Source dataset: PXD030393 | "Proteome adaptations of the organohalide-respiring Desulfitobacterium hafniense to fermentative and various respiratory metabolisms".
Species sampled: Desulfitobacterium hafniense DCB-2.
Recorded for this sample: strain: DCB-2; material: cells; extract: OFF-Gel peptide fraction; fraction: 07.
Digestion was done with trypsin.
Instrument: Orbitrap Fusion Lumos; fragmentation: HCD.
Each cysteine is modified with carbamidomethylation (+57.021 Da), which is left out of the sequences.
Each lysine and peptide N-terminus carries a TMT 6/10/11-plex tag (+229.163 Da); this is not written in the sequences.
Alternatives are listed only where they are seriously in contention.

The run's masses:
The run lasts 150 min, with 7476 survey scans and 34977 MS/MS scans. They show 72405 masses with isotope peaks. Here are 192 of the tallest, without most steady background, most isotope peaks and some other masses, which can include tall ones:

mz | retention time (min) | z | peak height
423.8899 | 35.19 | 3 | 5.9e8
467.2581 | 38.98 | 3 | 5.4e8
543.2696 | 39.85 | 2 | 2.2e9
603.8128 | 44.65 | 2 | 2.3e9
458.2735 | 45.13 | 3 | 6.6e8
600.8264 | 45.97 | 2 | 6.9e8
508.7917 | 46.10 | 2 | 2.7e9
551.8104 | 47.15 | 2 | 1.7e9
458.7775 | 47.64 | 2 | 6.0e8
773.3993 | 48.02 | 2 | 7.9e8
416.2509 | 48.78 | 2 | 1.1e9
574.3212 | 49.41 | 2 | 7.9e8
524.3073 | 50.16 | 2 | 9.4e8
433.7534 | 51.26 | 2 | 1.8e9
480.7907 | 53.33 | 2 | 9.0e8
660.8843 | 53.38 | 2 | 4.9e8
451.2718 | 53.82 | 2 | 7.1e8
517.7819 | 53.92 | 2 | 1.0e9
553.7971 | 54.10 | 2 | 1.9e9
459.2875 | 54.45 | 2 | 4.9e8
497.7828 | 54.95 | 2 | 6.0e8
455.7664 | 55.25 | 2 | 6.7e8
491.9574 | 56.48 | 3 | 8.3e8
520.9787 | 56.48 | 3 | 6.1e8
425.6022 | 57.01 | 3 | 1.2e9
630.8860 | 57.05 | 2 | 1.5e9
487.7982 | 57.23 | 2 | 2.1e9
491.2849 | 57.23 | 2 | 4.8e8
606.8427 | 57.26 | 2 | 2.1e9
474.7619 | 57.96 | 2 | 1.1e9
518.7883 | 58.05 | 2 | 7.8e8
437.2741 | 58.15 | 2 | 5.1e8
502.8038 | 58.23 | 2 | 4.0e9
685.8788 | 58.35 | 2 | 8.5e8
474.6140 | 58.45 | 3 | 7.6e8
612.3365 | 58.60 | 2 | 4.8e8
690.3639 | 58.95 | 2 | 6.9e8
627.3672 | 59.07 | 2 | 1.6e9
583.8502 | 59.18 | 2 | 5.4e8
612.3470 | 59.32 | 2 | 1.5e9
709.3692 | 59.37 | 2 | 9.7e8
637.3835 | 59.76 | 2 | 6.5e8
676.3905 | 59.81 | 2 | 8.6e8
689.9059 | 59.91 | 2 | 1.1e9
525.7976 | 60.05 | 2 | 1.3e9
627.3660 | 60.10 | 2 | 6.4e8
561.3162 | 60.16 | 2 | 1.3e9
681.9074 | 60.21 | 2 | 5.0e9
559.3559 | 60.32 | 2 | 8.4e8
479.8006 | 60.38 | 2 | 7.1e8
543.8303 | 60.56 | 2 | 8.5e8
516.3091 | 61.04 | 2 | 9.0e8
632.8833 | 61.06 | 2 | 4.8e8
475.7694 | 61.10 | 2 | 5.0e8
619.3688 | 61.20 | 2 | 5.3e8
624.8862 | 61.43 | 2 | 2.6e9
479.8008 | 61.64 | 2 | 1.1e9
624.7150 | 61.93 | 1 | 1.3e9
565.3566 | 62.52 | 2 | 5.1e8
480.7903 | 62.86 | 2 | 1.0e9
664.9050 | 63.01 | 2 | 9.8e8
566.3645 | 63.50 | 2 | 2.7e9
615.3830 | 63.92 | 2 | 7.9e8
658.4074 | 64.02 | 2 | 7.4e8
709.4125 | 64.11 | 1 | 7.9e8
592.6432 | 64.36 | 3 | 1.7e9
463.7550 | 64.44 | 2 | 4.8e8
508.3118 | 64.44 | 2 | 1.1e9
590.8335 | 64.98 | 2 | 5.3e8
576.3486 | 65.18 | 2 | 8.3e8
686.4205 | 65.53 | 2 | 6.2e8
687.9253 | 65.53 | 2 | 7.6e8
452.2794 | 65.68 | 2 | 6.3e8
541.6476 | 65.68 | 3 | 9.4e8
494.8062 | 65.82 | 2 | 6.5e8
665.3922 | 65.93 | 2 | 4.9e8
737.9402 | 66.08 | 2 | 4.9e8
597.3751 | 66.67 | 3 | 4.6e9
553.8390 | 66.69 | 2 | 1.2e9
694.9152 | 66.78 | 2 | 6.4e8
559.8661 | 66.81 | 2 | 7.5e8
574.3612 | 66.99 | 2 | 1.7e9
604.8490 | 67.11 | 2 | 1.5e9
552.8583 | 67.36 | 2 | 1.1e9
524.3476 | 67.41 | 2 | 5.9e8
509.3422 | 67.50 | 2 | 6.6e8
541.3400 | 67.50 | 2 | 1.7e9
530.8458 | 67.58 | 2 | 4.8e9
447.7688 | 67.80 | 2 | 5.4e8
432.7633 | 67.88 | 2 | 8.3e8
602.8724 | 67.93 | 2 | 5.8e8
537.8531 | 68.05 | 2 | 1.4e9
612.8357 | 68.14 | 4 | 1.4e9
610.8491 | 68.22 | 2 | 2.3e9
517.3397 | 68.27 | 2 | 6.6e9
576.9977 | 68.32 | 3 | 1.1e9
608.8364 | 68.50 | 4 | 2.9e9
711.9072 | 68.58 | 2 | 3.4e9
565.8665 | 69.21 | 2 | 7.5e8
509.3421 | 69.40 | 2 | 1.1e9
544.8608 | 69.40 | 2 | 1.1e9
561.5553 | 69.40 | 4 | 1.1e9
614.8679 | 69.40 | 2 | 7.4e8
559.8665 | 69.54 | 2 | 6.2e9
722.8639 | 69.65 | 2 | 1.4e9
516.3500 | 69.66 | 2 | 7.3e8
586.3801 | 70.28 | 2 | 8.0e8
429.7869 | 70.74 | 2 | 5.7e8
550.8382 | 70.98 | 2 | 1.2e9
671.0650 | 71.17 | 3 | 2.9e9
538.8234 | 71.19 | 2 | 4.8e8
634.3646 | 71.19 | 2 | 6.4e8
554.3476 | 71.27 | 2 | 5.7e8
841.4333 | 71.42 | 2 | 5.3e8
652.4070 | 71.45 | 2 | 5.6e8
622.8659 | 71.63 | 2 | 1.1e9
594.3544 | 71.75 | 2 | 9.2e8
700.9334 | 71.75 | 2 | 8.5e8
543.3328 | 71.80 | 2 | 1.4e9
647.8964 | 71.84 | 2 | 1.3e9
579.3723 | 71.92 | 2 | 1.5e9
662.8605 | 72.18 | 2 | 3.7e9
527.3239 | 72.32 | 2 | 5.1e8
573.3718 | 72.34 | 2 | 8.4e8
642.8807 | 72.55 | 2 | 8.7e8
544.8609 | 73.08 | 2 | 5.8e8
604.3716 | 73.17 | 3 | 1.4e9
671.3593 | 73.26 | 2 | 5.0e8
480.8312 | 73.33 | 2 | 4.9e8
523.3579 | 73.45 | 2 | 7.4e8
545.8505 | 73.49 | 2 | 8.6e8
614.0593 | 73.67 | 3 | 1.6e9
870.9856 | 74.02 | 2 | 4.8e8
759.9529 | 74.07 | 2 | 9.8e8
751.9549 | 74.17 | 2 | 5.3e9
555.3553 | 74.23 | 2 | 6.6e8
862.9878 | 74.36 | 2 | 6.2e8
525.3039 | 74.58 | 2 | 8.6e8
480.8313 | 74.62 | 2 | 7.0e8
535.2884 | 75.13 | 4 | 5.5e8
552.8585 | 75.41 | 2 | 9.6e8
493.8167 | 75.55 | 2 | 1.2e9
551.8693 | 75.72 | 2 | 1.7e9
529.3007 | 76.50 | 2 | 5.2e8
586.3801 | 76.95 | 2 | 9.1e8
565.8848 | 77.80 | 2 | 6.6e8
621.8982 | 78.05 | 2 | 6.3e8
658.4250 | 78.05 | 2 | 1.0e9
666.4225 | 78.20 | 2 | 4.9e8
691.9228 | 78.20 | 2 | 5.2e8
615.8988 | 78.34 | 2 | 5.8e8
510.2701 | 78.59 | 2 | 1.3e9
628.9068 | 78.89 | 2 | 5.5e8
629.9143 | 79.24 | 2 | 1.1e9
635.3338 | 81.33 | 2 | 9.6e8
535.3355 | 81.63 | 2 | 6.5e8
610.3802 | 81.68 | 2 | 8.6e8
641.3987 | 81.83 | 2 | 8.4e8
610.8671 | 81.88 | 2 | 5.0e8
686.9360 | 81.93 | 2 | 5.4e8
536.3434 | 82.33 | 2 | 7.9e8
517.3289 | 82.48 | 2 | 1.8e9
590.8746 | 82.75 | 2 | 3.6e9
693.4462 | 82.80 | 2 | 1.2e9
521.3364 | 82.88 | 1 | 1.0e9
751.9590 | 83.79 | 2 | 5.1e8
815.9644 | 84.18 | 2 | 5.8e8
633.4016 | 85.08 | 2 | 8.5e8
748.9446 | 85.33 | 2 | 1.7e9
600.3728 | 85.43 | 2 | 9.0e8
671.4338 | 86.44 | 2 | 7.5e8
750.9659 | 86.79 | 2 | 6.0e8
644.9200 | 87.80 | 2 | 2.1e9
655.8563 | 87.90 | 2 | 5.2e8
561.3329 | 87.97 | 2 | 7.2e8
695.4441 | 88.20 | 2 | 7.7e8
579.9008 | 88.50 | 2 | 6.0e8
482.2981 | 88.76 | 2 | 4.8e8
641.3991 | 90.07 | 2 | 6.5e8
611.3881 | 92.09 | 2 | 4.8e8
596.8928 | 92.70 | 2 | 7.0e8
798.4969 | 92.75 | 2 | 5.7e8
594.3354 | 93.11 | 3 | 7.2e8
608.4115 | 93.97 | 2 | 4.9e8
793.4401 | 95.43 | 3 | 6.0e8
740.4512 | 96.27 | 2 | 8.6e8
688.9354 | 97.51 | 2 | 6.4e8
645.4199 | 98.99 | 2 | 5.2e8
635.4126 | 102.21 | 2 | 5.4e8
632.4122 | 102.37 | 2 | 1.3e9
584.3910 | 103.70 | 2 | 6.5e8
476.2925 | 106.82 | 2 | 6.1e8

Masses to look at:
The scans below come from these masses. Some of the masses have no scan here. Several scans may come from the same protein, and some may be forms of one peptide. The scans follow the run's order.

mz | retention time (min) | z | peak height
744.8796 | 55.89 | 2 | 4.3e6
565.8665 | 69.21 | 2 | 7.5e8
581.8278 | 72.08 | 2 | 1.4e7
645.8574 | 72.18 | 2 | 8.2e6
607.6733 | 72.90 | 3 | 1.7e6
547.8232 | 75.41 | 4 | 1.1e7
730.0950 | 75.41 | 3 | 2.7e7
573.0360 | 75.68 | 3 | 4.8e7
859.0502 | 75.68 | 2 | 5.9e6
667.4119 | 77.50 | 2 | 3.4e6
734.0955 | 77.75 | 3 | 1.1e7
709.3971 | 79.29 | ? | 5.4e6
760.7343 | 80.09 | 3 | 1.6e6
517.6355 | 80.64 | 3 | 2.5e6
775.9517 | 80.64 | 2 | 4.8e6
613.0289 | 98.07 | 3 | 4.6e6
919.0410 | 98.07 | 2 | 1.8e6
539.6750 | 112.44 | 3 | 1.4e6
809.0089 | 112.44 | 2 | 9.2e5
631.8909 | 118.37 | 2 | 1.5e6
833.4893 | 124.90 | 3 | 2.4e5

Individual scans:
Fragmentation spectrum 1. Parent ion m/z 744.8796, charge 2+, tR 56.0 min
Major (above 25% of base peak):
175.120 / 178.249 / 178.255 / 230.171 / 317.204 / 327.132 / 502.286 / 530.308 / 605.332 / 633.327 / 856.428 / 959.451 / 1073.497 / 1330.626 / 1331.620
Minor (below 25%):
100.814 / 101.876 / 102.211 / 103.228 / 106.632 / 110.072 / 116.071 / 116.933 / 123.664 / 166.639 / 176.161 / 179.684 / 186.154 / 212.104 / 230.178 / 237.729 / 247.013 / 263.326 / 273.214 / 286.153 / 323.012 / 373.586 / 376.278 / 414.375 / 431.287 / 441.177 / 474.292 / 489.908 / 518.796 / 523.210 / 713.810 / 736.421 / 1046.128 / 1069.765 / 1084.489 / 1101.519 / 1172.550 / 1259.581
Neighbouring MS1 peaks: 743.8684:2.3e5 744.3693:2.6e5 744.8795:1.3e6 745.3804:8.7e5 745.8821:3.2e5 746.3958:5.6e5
Peptide call: SANMPNDNIQR
P(correct): 0.99
Other candidates: none
From: Probable transcriptional regulatory protein Dhaf_3629 (Dhaf_3629, B8FQV9)
Annotation:
| m/z | ion |
|---|---|
| 175.120 | y1 |
| 230.171 | intact tag |
| 286.153 | y2-NH3 |
| 317.204 | b1 |
| 327.132 | internal PND |
| 441.177 | internal PNDN |
| 474.292 | a3 |
| 502.286 | b3 |
| 530.308 | y4 |
| 605.332 | a4 |
| 633.327 | b4 |
| 856.428 | y7 |
| 959.451 | b7 |
| 1073.497 | b8 |
| 1084.489 | y9-NH3 |
| 1101.519 | y9 |
| 1172.550 | y10 |

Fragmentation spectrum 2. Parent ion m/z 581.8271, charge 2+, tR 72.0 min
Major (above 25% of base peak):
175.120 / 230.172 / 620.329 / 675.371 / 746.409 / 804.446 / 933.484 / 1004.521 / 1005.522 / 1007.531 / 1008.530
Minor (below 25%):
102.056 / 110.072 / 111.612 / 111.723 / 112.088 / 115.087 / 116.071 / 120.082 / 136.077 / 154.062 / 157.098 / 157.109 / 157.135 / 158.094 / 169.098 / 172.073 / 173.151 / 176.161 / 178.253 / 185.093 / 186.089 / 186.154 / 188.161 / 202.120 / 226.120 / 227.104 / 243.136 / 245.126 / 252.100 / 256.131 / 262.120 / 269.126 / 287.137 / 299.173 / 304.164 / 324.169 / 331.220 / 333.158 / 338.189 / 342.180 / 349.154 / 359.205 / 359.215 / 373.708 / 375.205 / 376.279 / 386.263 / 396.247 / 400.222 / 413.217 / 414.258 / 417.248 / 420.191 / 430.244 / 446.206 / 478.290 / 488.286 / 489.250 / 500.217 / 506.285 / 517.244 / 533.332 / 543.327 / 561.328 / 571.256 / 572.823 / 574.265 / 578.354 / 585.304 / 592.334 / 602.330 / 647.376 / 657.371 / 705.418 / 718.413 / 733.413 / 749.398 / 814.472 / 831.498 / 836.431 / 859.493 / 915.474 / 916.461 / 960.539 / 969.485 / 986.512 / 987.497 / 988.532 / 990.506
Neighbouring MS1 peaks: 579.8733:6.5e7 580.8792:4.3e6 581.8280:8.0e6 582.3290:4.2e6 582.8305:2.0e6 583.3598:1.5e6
Peptide call: EFNIAPSR
P(correct): 0.90
Other candidates: none
From: Dihydropteroate synthase DHPS (Dhaf_1896, B8FQP7)
Annotation:
| m/z | ion |
|---|---|
| 102.056 | immonium E |
| 112.088 | immonium R-NH3 |
| 120.082 | immonium F |
| 157.109 | y1-H2O |
| 158.094 | y1-NH3 |
| 175.120 | y1 |
| 230.172 | intact tag |
| 245.126 | y2-NH3 |
| 256.131 | internal APS |
| 299.173 | internal NIA |
| 331.220 | a1 |
| 342.180 | y3-NH3 |
| 359.205 | y3 |
| 359.215 | b1 |
| 375.205 | internal FNI |
| 413.217 | y4-NH3 |
| 430.244 | y4 |
| 478.290 | a2 |
| 506.285 | b2 |
| 543.327 | y5 |
| 572.823 | p-H2O++ |
| 592.334 | a3 |
| 620.329 | b3 |
| 657.371 | y6 |
| 705.418 | a4 |
| 733.413 | b4 |
| 804.446 | b5 |
| 960.539 | a7 |
| 988.532 | b7 |
Probable second peptide in the scan: PSFNAIER (2+, m/z 581.82): y2 304.164, b2 414.258, y3 417.248, y4 488.286, b3 561.328, y5 602.330, b4 675.371, b5 746.409, y6 749.398, y7 836.431, b6 859.493

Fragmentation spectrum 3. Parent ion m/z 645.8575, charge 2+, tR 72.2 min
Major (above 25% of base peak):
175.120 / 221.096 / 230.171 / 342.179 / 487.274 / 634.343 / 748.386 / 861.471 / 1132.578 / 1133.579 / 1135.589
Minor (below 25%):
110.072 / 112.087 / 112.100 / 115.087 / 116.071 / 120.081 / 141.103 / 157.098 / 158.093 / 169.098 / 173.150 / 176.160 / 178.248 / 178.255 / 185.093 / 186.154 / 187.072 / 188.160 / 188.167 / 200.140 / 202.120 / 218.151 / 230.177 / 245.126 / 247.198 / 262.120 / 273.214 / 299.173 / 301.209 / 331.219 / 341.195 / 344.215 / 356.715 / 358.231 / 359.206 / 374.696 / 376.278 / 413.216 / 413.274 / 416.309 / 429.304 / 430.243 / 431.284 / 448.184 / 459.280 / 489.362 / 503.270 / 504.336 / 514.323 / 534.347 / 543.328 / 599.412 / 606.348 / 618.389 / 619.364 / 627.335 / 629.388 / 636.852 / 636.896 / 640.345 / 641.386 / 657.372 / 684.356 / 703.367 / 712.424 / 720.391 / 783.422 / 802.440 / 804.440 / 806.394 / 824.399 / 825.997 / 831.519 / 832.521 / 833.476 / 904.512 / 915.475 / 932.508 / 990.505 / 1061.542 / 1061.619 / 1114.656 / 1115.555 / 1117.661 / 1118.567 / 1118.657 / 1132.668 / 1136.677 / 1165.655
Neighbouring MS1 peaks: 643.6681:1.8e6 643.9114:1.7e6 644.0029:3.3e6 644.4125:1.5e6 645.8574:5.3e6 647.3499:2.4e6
Compared with scan 2, this peptide measures about 128.06 Da heavier. Shared peaks include that scan's y1, y3, y4, y5 and y6. Shifted by that mass: that scan's b1 to 487.274 (b3 here), b2 to 634.343 (b4 here), b3 to 748.386 (b5 here), b4 to 861.471 (b6 here), b5 to 932.508 (b7 here).
Peptide call: AGEFNIAPSR
P(correct): 0.99
Other candidates: none
From: Dihydropteroate synthase DHPS (Dhaf_1896, B8FQP7)
Annotation:
| m/z | ion |
|---|---|
| 112.087 | immonium R-NH3 |
| 120.081 | immonium F |
| 141.103 | internal AP-CO |
| 157.098 | internal PS-CO |
| 158.093 | y1-NH3 |
| 169.098 | internal AP |
| 175.120 | y1 |
| 185.093 | internal PS |
| 187.072 | internal GE |
| 230.171 | intact tag |
| 245.126 | y2-NH3 |
| 262.120 | internal FN |
| 273.214 | a1 |
| 299.173 | internal NIA |
| 301.209 | b1 |
| 341.195 | y3-H2O |
| 342.179 | y3-NH3 |
| 358.231 | b2 |
| 359.206 | y3 |
| 413.216 | y4-NH3 |
| 430.243 | y4 |
| 448.184 | internal GEFN |
| 459.280 | a3 |
| 487.274 | b3 |
| 543.328 | y5 |
| 606.348 | a4 |
| 634.343 | b4 |
| 636.852 | p-H2O++ |
| 640.345 | y6-NH3 |
| 657.372 | y6 |
| 720.391 | a5 |
| 748.386 | b5 |
| 804.440 | y7 |
| 833.476 | a6 |
| 861.471 | b6 |
| 904.512 | a7 |
| 915.475 | b7-NH3 |
| 932.508 | b7 |
| 990.505 | y9 |

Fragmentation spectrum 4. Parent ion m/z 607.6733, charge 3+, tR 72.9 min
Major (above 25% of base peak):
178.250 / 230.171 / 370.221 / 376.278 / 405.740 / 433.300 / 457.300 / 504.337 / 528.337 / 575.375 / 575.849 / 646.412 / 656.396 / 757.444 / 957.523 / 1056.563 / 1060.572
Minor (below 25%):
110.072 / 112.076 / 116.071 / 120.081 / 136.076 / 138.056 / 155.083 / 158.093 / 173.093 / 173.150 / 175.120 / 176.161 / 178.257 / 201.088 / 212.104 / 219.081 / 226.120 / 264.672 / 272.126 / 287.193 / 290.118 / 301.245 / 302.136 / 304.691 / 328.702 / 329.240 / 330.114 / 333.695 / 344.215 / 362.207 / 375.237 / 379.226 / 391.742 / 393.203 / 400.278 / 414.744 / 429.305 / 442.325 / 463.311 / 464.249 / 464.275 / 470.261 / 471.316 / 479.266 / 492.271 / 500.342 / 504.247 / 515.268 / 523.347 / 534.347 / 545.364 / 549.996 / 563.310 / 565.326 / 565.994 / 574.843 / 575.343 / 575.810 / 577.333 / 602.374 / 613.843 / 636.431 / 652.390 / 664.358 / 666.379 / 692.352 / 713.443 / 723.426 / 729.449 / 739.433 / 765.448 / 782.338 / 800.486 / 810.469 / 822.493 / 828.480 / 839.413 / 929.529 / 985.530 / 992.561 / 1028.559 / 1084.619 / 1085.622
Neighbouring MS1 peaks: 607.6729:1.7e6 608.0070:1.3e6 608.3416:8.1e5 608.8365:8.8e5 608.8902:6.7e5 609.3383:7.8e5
Peptide call: GGLAQTAEAM[Oxidation]AAAGK
P(correct): 0.99
Other candidates: none
From: DoxX family protein (Dhaf_1362, B8G2A0)
Annotation:
| m/z | ion |
|---|---|
| 230.171 | intact tag |
| 272.126 | internal AEA |
| 287.193 | b1 |
| 290.118 | internal AM[Oxidation]A |
| 302.136 | internal TAE |
| 344.215 | b2 |
| 376.278 | y1 |
| 429.305 | a3 |
| 433.300 | y2 |
| 457.300 | b3 |
| 500.342 | a4 |
| 504.337 | y3 |
| 528.337 | b4 |
| 575.375 | y4 |
| 646.412 | y5 |
| 656.396 | b5 |
| 729.449 | a6 |
| 739.433 | b6-H2O |
| 757.444 | b6 |
| 800.486 | a7 |
| 810.469 | b7-H2O |
| 828.480 | b7 |
| 929.529 | a8 |
| 957.523 | b8 |
| 1028.559 | b9 |

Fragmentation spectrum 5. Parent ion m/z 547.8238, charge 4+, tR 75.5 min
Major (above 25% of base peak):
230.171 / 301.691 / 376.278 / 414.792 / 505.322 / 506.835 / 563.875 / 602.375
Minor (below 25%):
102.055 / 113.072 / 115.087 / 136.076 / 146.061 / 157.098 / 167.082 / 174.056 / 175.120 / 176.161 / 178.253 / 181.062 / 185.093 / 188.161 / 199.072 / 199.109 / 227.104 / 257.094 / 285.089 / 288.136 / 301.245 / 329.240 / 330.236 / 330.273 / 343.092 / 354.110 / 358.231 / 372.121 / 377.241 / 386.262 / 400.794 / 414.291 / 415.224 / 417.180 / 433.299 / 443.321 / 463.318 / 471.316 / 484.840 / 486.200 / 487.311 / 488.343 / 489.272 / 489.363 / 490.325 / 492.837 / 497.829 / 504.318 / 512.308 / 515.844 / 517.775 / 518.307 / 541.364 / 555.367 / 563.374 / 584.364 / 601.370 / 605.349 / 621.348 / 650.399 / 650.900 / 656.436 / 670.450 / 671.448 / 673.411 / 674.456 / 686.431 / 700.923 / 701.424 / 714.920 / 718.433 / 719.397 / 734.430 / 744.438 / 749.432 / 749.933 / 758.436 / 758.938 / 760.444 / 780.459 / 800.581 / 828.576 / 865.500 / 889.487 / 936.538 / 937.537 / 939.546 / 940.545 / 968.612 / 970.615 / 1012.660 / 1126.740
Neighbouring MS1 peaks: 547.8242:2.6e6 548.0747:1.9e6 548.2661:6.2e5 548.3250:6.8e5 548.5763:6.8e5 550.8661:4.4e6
Peptide call: QLKPSPW[Trp->Kynurenin]ESAPEK
P(correct): 0.90
Other candidates: none
From: 4-hydroxy-3-methylbut-2-enyl diphosphate reductase (ispH, B8G2Q3)
Annotation:
| m/z | ion |
|---|---|
| 102.055 | immonium E |
| 157.098 | internal PS-CO |
| 167.082 | internal PS-H2O |
| 185.093 | internal PS |
| 199.109 | internal PE-CO |
| 227.104 | internal PE |
| 230.171 | intact tag |
| 288.136 | internal PW[Trp->Kynurenin] |
| 301.691 | y3++ |
| 330.236 | a1 |
| 358.231 | b1 |
| 376.278 | y1 |
| 414.792 | b3++ |
| 417.180 | internal PW[Trp->Kynurenin]E |
| 443.321 | a2 |
| 463.318 | b4++ |
| 471.316 | b2 |
| 487.311 | y2-H2O |
| 497.829 | b5-H2O++ |
| 505.322 | y2 |
| 506.835 | b5++ |
| 555.367 | b6++ |
| 584.364 | y3-H2O |
| 602.375 | y3 |
| 650.399 | b7++ |
| 650.900 | b7++ isotope |
| 673.411 | y4 |
| 714.920 | b8++ |
| 749.432 | b9-H2O++ |
| 749.933 | b9-H2O++ isotope |
| 758.436 | b9++ |
| 758.938 | b9++ isotope |
| 760.444 | y5 |
| 800.581 | a3 |
| 828.576 | b3 |
| 889.487 | y6 |
| 1012.660 | b5 |

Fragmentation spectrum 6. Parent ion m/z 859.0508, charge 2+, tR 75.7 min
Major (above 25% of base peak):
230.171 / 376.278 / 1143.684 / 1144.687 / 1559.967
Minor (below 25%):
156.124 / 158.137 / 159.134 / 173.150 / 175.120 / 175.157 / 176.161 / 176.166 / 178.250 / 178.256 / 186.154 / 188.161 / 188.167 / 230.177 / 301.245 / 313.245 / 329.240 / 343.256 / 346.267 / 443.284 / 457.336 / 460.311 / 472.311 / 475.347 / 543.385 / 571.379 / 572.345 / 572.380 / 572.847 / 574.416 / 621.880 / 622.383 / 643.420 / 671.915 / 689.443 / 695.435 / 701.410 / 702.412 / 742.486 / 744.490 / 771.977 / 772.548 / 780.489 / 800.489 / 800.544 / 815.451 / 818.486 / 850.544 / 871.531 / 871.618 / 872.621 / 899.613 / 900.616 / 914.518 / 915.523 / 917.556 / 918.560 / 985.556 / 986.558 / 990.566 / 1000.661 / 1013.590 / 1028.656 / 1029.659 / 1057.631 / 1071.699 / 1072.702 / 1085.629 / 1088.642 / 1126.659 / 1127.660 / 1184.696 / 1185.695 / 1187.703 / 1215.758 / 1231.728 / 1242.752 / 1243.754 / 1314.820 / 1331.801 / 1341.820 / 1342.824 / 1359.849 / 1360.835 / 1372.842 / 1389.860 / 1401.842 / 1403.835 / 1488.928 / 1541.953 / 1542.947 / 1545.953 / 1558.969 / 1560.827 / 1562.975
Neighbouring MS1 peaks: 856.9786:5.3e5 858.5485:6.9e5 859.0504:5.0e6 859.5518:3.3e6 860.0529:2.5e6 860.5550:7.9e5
Peptide call: VNKVEDVVK
P(correct): 0.99
Other candidates: none
From: 4-hydroxy-3-methylbut-2-enyl diphosphate reductase (ispH, B8G2Q3)
Annotation:
| m/z | ion |
|---|---|
| 230.171 | intact tag |
| 301.245 | a1 |
| 329.240 | b1 |
| 376.278 | y1 |
| 443.284 | b2 |
| 457.336 | y2-H2O |
| 475.347 | y2 |
| 571.379 | internal NKV |
| 572.345 | b6++ |
| 574.416 | y3 |
| 621.880 | b7++ |
| 622.383 | b7++ isotope |
| 689.443 | y4 |
| 701.410 | internal KVED |
| 772.548 | a3 |
| 800.544 | b3 |
| 818.486 | y5 |
| 850.544 | p-NH3++ |
| 871.618 | a4 |
| 899.613 | b4 |
| 900.616 | b4 isotope |
| 917.556 | y6 |
| 1000.661 | a5 |
| 1028.656 | b5 |
| 1029.659 | b5 isotope |
| 1126.659 | b6-NH3 |
| 1127.660 | b6-NH3 isotope |
| 1143.684 | b6 |
| 1242.752 | b7 |
| 1341.820 | b8 |

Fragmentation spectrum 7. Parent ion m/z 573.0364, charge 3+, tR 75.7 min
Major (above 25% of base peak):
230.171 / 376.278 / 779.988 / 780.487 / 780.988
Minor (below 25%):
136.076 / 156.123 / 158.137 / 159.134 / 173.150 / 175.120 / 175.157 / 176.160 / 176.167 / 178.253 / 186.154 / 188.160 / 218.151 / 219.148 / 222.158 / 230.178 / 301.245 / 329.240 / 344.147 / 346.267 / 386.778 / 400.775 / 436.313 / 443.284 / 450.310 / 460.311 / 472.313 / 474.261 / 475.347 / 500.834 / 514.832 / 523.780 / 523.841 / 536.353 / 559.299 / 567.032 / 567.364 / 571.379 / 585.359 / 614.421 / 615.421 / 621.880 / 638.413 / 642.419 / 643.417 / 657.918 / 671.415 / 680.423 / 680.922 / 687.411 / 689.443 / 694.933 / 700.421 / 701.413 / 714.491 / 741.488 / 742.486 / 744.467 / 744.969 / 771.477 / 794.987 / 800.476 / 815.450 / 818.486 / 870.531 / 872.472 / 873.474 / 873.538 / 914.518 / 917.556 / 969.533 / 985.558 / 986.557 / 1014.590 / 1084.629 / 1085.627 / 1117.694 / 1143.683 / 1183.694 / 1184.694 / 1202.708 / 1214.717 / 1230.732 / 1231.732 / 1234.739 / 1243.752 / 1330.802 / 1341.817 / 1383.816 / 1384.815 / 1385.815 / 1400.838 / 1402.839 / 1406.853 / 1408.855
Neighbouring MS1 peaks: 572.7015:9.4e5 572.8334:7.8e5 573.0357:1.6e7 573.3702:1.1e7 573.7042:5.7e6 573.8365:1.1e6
The same neutral mass as scan 6, in a different charge state and at about the same time. The peaks in common include that scan's b6, b7++, b8, y1, y2, y4, y5 and y6.
Peptide call: VNKVEDVVK
P(correct): 0.99
Other candidates: none
From: 4-hydroxy-3-methylbut-2-enyl diphosphate reductase (ispH, B8G2Q3)
Annotation:
| m/z | ion |
|---|---|
| 230.171 | intact tag |
| 301.245 | a1 |
| 329.240 | b1 |
| 344.147 | internal VED |
| 376.278 | y1 |
| 400.775 | b3++ |
| 443.284 | b2 |
| 450.310 | b4++ |
| 475.347 | y2 |
| 514.832 | b5++ |
| 567.032 | p-H2O+++ |
| 567.364 | p-NH3+++ |
| 571.379 | internal NKV |
| 621.880 | b7++ |
| 671.415 | b8++ |
| 689.443 | y4 |
| 694.933 | y8++ |
| 700.421 | internal NKVE |
| 800.476 | y5-H2O |
| 818.486 | y5 |
| 917.556 | y6 |
| 1143.683 | b6 |
| 1341.817 | b8 |

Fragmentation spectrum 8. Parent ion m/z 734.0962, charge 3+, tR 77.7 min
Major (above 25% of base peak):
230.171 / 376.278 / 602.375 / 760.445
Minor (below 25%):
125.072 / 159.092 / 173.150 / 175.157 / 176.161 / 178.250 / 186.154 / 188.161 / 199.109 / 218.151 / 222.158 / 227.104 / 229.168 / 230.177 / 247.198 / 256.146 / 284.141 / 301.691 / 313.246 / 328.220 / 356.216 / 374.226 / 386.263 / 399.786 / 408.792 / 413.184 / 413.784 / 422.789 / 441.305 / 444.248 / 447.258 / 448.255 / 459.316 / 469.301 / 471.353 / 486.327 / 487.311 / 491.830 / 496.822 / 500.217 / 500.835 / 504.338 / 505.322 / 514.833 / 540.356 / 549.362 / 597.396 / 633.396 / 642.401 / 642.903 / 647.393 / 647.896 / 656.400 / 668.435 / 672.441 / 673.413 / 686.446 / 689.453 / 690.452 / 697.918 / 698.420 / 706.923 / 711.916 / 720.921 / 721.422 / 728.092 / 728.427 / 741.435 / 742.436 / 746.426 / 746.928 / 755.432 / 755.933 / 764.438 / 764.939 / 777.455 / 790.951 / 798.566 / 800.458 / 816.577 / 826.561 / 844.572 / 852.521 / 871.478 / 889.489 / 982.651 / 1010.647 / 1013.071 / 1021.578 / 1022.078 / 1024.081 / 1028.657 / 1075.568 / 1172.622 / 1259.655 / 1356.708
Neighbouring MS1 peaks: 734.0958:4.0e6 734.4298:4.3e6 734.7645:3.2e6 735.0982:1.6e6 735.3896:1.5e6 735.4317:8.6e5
Peptide call: none found

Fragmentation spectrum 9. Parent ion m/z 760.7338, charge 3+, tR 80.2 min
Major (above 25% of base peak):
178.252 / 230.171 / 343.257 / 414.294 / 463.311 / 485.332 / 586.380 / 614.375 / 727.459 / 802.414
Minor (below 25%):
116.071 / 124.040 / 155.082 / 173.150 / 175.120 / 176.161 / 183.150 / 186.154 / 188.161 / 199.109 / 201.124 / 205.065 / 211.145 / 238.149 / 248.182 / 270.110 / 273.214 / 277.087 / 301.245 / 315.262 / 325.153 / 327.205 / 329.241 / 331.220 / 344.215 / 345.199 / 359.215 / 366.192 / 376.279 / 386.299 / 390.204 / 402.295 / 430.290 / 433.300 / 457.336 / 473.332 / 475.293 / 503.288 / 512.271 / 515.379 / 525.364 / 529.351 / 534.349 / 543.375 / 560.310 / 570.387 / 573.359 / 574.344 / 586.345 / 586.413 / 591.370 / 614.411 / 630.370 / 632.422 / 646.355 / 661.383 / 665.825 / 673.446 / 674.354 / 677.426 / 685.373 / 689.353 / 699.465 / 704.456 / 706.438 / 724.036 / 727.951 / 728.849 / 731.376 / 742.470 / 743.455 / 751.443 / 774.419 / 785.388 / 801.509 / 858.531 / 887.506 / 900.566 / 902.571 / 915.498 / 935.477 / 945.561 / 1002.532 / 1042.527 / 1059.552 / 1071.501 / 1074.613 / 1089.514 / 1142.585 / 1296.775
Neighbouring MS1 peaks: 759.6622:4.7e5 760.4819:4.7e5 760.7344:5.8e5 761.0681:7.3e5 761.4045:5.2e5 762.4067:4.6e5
Peptide call: CIGNGALSGM[Oxidation]ESGPLQSK
P(correct): 0.99
Other candidates: none
From: DNA primase (dnaG, B8FTY2)
Annotation:
| m/z | ion |
|---|---|
| 230.171 | intact tag |
| 344.215 | y4-NH3++ |
| 376.279 | y1 |
| 390.204 | b1 |
| 463.311 | y2 |
| 475.293 | a2 |
| 503.288 | b2 |
| 560.310 | b3 |
| 573.359 | y3-H2O |
| 574.344 | y3-NH3 |
| 591.370 | y3 |
| 646.355 | a4 |
| 674.354 | b4 |
| 704.456 | y4 |
| 731.376 | b5 |
| 774.419 | a6 |
| 785.388 | b6-NH3 |
| 801.509 | y5 |
| 802.414 | b6 |
| 858.531 | y6 |
| 887.506 | a7 |
| 915.498 | b7 |
| 945.561 | y7 |
| 1002.532 | b8 |
| 1042.527 | b9-NH3 |
| 1059.552 | b9 |
| 1074.613 | y8 |
| 1142.585 | b10-CH4SO |

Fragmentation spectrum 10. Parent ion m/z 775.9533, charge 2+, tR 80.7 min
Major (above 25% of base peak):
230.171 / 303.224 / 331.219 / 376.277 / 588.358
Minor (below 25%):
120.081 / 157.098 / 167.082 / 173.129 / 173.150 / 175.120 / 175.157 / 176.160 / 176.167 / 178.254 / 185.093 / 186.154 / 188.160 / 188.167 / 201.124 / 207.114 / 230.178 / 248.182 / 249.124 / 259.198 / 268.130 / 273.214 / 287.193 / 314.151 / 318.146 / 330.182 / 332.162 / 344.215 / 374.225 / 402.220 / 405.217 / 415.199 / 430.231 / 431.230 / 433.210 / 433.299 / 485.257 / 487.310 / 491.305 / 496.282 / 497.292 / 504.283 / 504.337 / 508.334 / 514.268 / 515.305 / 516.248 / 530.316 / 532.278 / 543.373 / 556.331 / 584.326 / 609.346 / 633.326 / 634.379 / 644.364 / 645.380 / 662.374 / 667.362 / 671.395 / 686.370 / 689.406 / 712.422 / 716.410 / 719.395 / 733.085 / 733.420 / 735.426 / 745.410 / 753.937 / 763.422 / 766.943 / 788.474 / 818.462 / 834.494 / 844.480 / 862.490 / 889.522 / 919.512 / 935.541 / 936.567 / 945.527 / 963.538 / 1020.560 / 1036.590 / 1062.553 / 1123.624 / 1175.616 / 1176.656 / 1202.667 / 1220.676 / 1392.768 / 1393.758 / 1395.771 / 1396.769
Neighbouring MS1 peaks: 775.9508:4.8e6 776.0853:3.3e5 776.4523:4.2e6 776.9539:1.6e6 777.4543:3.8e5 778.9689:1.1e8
Peptide call: TPSFTVTPDK
P(correct): 0.99
Other candidates: none
From: DNA primase (dnaG, B8FTY2)
Annotation:
| m/z | ion |
|---|---|
| 120.081 | immonium F |
| 157.098 | internal PS-CO |
| 167.082 | internal PS-H2O |
| 173.129 | internal TV-CO |
| 185.093 | internal PS |
| 201.124 | internal TV |
| 230.171 | intact tag |
| 249.124 | internal FT |
| 303.224 | a1 |
| 314.151 | internal PSF-H2O |
| 331.219 | b1 |
| 332.162 | internal PSF |
| 376.277 | y1 |
| 433.210 | internal PSFT |
| 487.310 | a3 |
| 491.305 | y2 |
| 497.292 | b3-H2O |
| 515.305 | b3 |
| 532.278 | internal PSFTV |
| 588.358 | y3 |
| 633.326 | internal PSFTVT |
| 634.379 | a4 |
| 644.364 | b4-H2O |
| 662.374 | b4 |
| 671.395 | y4-H2O |
| 689.406 | y4 |
| 735.426 | a5 |
| 745.410 | b5-H2O |
| 763.422 | b5 |
| 766.943 | p-H2O++ |
| 788.474 | y5 |
| 834.494 | a6 |
| 844.480 | b6-H2O |
| 862.490 | b6 |
| 889.522 | y6 |
| 935.541 | a7 |
| 945.527 | b7-H2O |
| 963.538 | b7 |
| 1036.590 | y7 |
| 1123.624 | y8 |
| 1175.616 | b9 |
| 1202.667 | y9-H2O |
| 1220.676 | y9 |

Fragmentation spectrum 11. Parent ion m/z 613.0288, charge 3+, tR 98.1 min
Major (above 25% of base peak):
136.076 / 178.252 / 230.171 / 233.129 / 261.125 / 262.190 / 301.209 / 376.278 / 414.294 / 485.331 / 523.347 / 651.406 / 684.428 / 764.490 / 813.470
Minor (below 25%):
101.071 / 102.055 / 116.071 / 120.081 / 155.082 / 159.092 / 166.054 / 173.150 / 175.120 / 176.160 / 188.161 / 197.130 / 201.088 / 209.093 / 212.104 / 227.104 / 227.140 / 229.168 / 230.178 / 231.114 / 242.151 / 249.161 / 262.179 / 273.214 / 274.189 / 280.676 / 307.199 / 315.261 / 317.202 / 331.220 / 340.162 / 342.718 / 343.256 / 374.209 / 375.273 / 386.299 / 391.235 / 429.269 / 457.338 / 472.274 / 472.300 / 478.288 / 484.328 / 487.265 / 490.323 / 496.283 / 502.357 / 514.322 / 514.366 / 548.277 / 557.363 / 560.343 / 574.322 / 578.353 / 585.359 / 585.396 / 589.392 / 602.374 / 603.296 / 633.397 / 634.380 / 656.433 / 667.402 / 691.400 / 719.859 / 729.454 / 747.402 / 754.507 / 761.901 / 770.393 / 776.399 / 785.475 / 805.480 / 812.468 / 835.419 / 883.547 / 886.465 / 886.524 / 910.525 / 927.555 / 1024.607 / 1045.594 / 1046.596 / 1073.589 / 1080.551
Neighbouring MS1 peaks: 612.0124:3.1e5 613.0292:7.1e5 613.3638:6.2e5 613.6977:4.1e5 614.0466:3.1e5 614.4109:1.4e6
Peptide call: ALAQAEPYIQFK
P(correct): 0.99
Other candidates: none
From: DNA primase (dnaG, B8FTY2)
Annotation:
| m/z | ion |
|---|---|
| 101.071 | immonium Q |
| 102.055 | immonium E |
| 120.081 | immonium F |
| 136.076 | immonium Y |
| 201.088 | internal AE |
| 209.093 | internal EP-H2O |
| 227.104 | internal EP |
| 230.171 | intact tag |
| 233.129 | internal PY-CO |
| 242.151 | internal IQ |
| 261.125 | internal PY |
| 262.179 | y2++ |
| 273.214 | a1 |
| 301.209 | b1 |
| 374.209 | internal PYI |
| 376.278 | y1 |
| 386.299 | a2 |
| 414.294 | b2 |
| 457.338 | a3 |
| 485.331 | b3 |
| 523.347 | y2 |
| 633.397 | y3-H2O |
| 634.380 | y3-NH3 |
| 651.406 | y3 |
| 656.433 | a5 |
| 667.402 | b5-NH3 |
| 684.428 | b5 |
| 764.490 | y4 |
| 785.475 | a6 |
| 813.470 | b6 |
| 910.525 | b7 |
| 927.555 | y5 |
| 1024.607 | y6 |
| 1045.594 | a8 |
| 1073.589 | b8 |

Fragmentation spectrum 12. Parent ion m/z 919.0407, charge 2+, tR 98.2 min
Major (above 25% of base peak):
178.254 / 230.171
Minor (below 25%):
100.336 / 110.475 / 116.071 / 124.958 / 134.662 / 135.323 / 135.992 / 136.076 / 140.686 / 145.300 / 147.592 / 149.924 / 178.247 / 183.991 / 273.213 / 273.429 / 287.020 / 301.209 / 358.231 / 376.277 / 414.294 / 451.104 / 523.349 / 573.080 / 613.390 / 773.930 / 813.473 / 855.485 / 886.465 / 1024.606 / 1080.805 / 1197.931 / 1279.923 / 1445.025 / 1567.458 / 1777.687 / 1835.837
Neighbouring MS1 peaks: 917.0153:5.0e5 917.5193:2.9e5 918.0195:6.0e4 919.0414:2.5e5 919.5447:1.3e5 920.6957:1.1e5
Same neutral mass as scan 11, in a different charge state and at about the same time. Shared peaks include scan 11's b1, b2, b6, y1, y2 and y6.
Peptide call: ALAQAEPYIQFK
P(correct): 0.99
Other candidates: none
From: DNA primase (dnaG, B8FTY2)
Annotation:
| m/z | ion |
|---|---|
| 136.076 | immonium Y |
| 230.171 | intact tag |
| 273.213 | a1 |
| 301.209 | b1 |
| 376.277 | y1 |
| 414.294 | b2 |
| 523.349 | y2 |
| 613.390 | b4 |
| 813.473 | b6 |
| 1024.606 | y6 |

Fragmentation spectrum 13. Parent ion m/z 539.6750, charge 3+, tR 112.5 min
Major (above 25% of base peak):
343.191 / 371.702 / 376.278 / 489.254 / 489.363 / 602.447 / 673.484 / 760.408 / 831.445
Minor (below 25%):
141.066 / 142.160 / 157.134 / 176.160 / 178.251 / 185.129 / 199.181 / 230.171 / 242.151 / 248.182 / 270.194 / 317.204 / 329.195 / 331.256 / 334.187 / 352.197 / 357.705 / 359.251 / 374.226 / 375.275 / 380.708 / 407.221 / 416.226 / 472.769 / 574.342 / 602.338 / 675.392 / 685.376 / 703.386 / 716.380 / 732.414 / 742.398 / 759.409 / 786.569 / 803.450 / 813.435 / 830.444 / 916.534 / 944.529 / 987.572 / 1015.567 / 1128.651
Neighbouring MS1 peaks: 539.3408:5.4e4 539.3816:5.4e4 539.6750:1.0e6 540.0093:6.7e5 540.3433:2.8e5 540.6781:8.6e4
Peptide call: SGDLTGALALLK
P(correct): 0.99
Other candidates: none
From: DNA primase (dnaG, B8FTY2)
Annotation:
| m/z | ion |
|---|---|
| 157.134 | internal AL-CO |
| 185.129 | internal AL |
| 230.171 | intact tag |
| 242.151 | internal GAL |
| 317.204 | b1 |
| 359.251 | y1-NH3 |
| 374.226 | b2 |
| 376.278 | y1 |
| 489.254 | b3 |
| 489.363 | y2 |
| 574.342 | a4 |
| 602.338 | b4 |
| 602.447 | y3 |
| 673.484 | y4 |
| 675.392 | a5 |
| 685.376 | b5-H2O |
| 703.386 | b5 |
| 732.414 | a6 |
| 742.398 | b6-H2O |
| 760.408 | b6 |
| 786.569 | y5 |
| 803.450 | a7 |
| 813.435 | b7-H2O |
| 831.445 | b7 |
| 916.534 | a8 |
| 944.529 | b8 |
| 987.572 | a9 |
| 1015.567 | b9 |
| 1128.651 | b10 |

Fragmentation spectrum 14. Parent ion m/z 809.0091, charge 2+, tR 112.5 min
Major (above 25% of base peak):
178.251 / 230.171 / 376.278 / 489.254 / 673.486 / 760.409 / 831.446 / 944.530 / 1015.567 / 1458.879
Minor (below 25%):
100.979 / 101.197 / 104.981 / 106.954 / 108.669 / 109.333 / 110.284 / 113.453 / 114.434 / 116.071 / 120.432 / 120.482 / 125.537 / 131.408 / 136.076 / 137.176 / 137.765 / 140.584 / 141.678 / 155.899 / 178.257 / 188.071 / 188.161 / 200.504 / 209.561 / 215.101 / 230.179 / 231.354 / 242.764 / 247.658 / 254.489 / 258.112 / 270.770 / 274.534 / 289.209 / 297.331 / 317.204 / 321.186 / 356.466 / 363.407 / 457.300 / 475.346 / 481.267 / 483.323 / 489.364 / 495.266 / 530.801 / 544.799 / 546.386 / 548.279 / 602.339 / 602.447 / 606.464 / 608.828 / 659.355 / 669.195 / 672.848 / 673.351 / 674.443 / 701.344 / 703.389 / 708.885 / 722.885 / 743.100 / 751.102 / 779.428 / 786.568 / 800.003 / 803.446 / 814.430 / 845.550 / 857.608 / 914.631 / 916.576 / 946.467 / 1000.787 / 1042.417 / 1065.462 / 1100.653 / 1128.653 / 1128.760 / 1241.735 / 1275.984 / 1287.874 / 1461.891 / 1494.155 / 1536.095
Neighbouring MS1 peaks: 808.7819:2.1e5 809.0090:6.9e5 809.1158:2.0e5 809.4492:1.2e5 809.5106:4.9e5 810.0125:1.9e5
The same neutral mass as scan 13, in a different charge state and at about the same time. Recurring here: scan 13's b8, b9, b10, y1, y2, y3, y4 and y5.
Peptide call: SGDLTGALALLK
P(correct): 0.99
Other candidates: none
From: DNA primase (dnaG, B8FTY2)
Annotation:
| m/z | ion |
|---|---|
| 230.171 | intact tag |
| 289.209 | a1 |
| 317.204 | b1 |
| 376.278 | y1 |
| 489.254 | b3 |
| 489.364 | y2 |
| 602.339 | b4 |
| 602.447 | y3 |
| 673.486 | y4 |
| 703.389 | b5 |
| 760.409 | b6 |
| 786.568 | y5 |
| 800.003 | p-H2O++ |
| 803.446 | a7 |
| 831.446 | b7 |
| 857.608 | y6 |
| 914.631 | y7 |
| 944.530 | b8 |
| 1015.567 | b9 |
| 1100.653 | a10 |
| 1128.653 | b10 |
| 1128.760 | y9 |
| 1241.735 | b11 |

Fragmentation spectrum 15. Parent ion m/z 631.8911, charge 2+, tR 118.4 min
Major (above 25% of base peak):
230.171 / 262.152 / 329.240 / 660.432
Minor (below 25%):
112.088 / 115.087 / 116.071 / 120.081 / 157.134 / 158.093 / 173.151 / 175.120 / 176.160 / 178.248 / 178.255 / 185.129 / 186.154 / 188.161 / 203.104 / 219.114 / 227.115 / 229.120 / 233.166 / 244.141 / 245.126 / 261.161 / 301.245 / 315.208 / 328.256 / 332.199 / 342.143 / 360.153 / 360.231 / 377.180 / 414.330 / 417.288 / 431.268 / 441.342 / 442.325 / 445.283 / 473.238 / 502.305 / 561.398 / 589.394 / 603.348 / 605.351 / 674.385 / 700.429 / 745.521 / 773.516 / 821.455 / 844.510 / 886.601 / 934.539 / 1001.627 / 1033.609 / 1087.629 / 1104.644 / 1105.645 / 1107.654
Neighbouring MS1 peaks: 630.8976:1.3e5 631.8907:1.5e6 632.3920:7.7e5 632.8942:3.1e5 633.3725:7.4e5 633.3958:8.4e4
Peptide call: VIFAILDSR
P(correct): 0.99
Other candidates: none
From: DNA primase (dnaG, B8FTY2)
Annotation:
| m/z | ion |
|---|---|
| 112.088 | immonium R-NH3 |
| 120.081 | immonium F |
| 157.134 | internal AI-CO |
| 158.093 | y1-NH3 |
| 175.120 | y1 |
| 185.129 | internal AI |
| 219.114 | internal FA |
| 229.120 | internal LD |
| 230.171 | intact tag |
| 233.166 | internal IF-CO |
| 244.141 | y2-H2O |
| 245.126 | y2-NH3 |
| 261.161 | internal IF |
| 262.152 | y2 |
| 301.245 | a1 |
| 329.240 | b1 |
| 332.199 | internal IFA |
| 360.153 | y3-NH3 |
| 377.180 | y3 |
| 414.330 | a2 |
| 442.325 | b2 |
| 445.283 | internal IFAI |
| 473.238 | y4-NH3 |
| 561.398 | a3 |
| 589.394 | b3 |
| 603.348 | y5 |
| 660.432 | b4 |
| 674.385 | y6 |
| 745.521 | a5 |
| 773.516 | b5 |
| 821.455 | y7 |
| 886.601 | b6 |
| 934.539 | y8 |
| 1001.627 | b7 |

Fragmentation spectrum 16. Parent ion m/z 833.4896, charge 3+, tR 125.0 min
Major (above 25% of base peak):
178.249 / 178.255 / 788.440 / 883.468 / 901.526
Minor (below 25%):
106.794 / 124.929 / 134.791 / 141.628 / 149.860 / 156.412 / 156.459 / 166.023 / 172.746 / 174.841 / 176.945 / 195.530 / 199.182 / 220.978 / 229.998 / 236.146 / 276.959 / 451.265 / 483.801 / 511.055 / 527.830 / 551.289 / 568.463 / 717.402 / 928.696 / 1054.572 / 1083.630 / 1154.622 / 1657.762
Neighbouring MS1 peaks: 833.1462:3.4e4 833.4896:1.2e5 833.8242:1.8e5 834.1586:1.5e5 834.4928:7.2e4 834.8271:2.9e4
Peptide call: unidentified

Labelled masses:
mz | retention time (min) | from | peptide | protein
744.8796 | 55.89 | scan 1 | SANMPNDNIQR | Dhaf_3629
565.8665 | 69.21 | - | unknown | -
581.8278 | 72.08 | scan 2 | EFNIAPSR | Dihydropteroate synthase DHPS (B8FQP7)
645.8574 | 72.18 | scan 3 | AGEFNIAPSR | Dihydropteroate synthase DHPS (B8FQP7)
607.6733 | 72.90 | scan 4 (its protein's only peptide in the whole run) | GGLAQTAEAM[Oxidation]AAAGK | DoxX family protein (B8G2A0) (rests on one peptide)
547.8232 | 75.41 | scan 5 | QLKPSPW[Trp->Kynurenin]ESAPEK | ispH
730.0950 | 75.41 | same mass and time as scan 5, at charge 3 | QLKPSPW[Trp->Kynurenin]ESAPEK | ispH
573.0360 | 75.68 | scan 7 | VNKVEDVVK | ispH
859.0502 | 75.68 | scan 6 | VNKVEDVVK | ispH
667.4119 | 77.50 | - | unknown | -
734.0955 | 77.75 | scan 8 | unknown | -
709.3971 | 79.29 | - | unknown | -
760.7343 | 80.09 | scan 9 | CIGNGALSGM[Oxidation]ESGPLQSK | dnaG
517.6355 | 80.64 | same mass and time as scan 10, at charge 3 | TPSFTVTPDK | dnaG
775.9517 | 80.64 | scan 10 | TPSFTVTPDK | dnaG
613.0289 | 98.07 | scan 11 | ALAQAEPYIQFK | dnaG
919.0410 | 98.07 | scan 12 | ALAQAEPYIQFK | dnaG
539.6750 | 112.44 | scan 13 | SGDLTGALALLK | dnaG
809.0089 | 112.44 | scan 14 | SGDLTGALALLK | dnaG
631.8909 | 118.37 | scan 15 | VIFAILDSR | dnaG
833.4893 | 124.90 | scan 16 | unknown | -

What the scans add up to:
- Scans 2 and 3: 2 peptides of Dihydropteroate synthase DHPS (Dhaf_1896, B8FQP7). These scans cover residues 147-156 of its 267 residues.
- Scans 5, 6 and 7: 2 peptides of 4-hydroxy-3-methylbut-2-enyl diphosphate reductase (ispH, B8G2Q3). These scans cover residues 540-552 and 593-601 of its 661 residues.
- Scans 9, 10, 11, 12, 13, 14 and 15: 5 peptides of DNA primase (dnaG, B8FTY2). These scans cover residues 47-56, 210-218, 364-375, 528-545 and 592-603 of its 614 residues.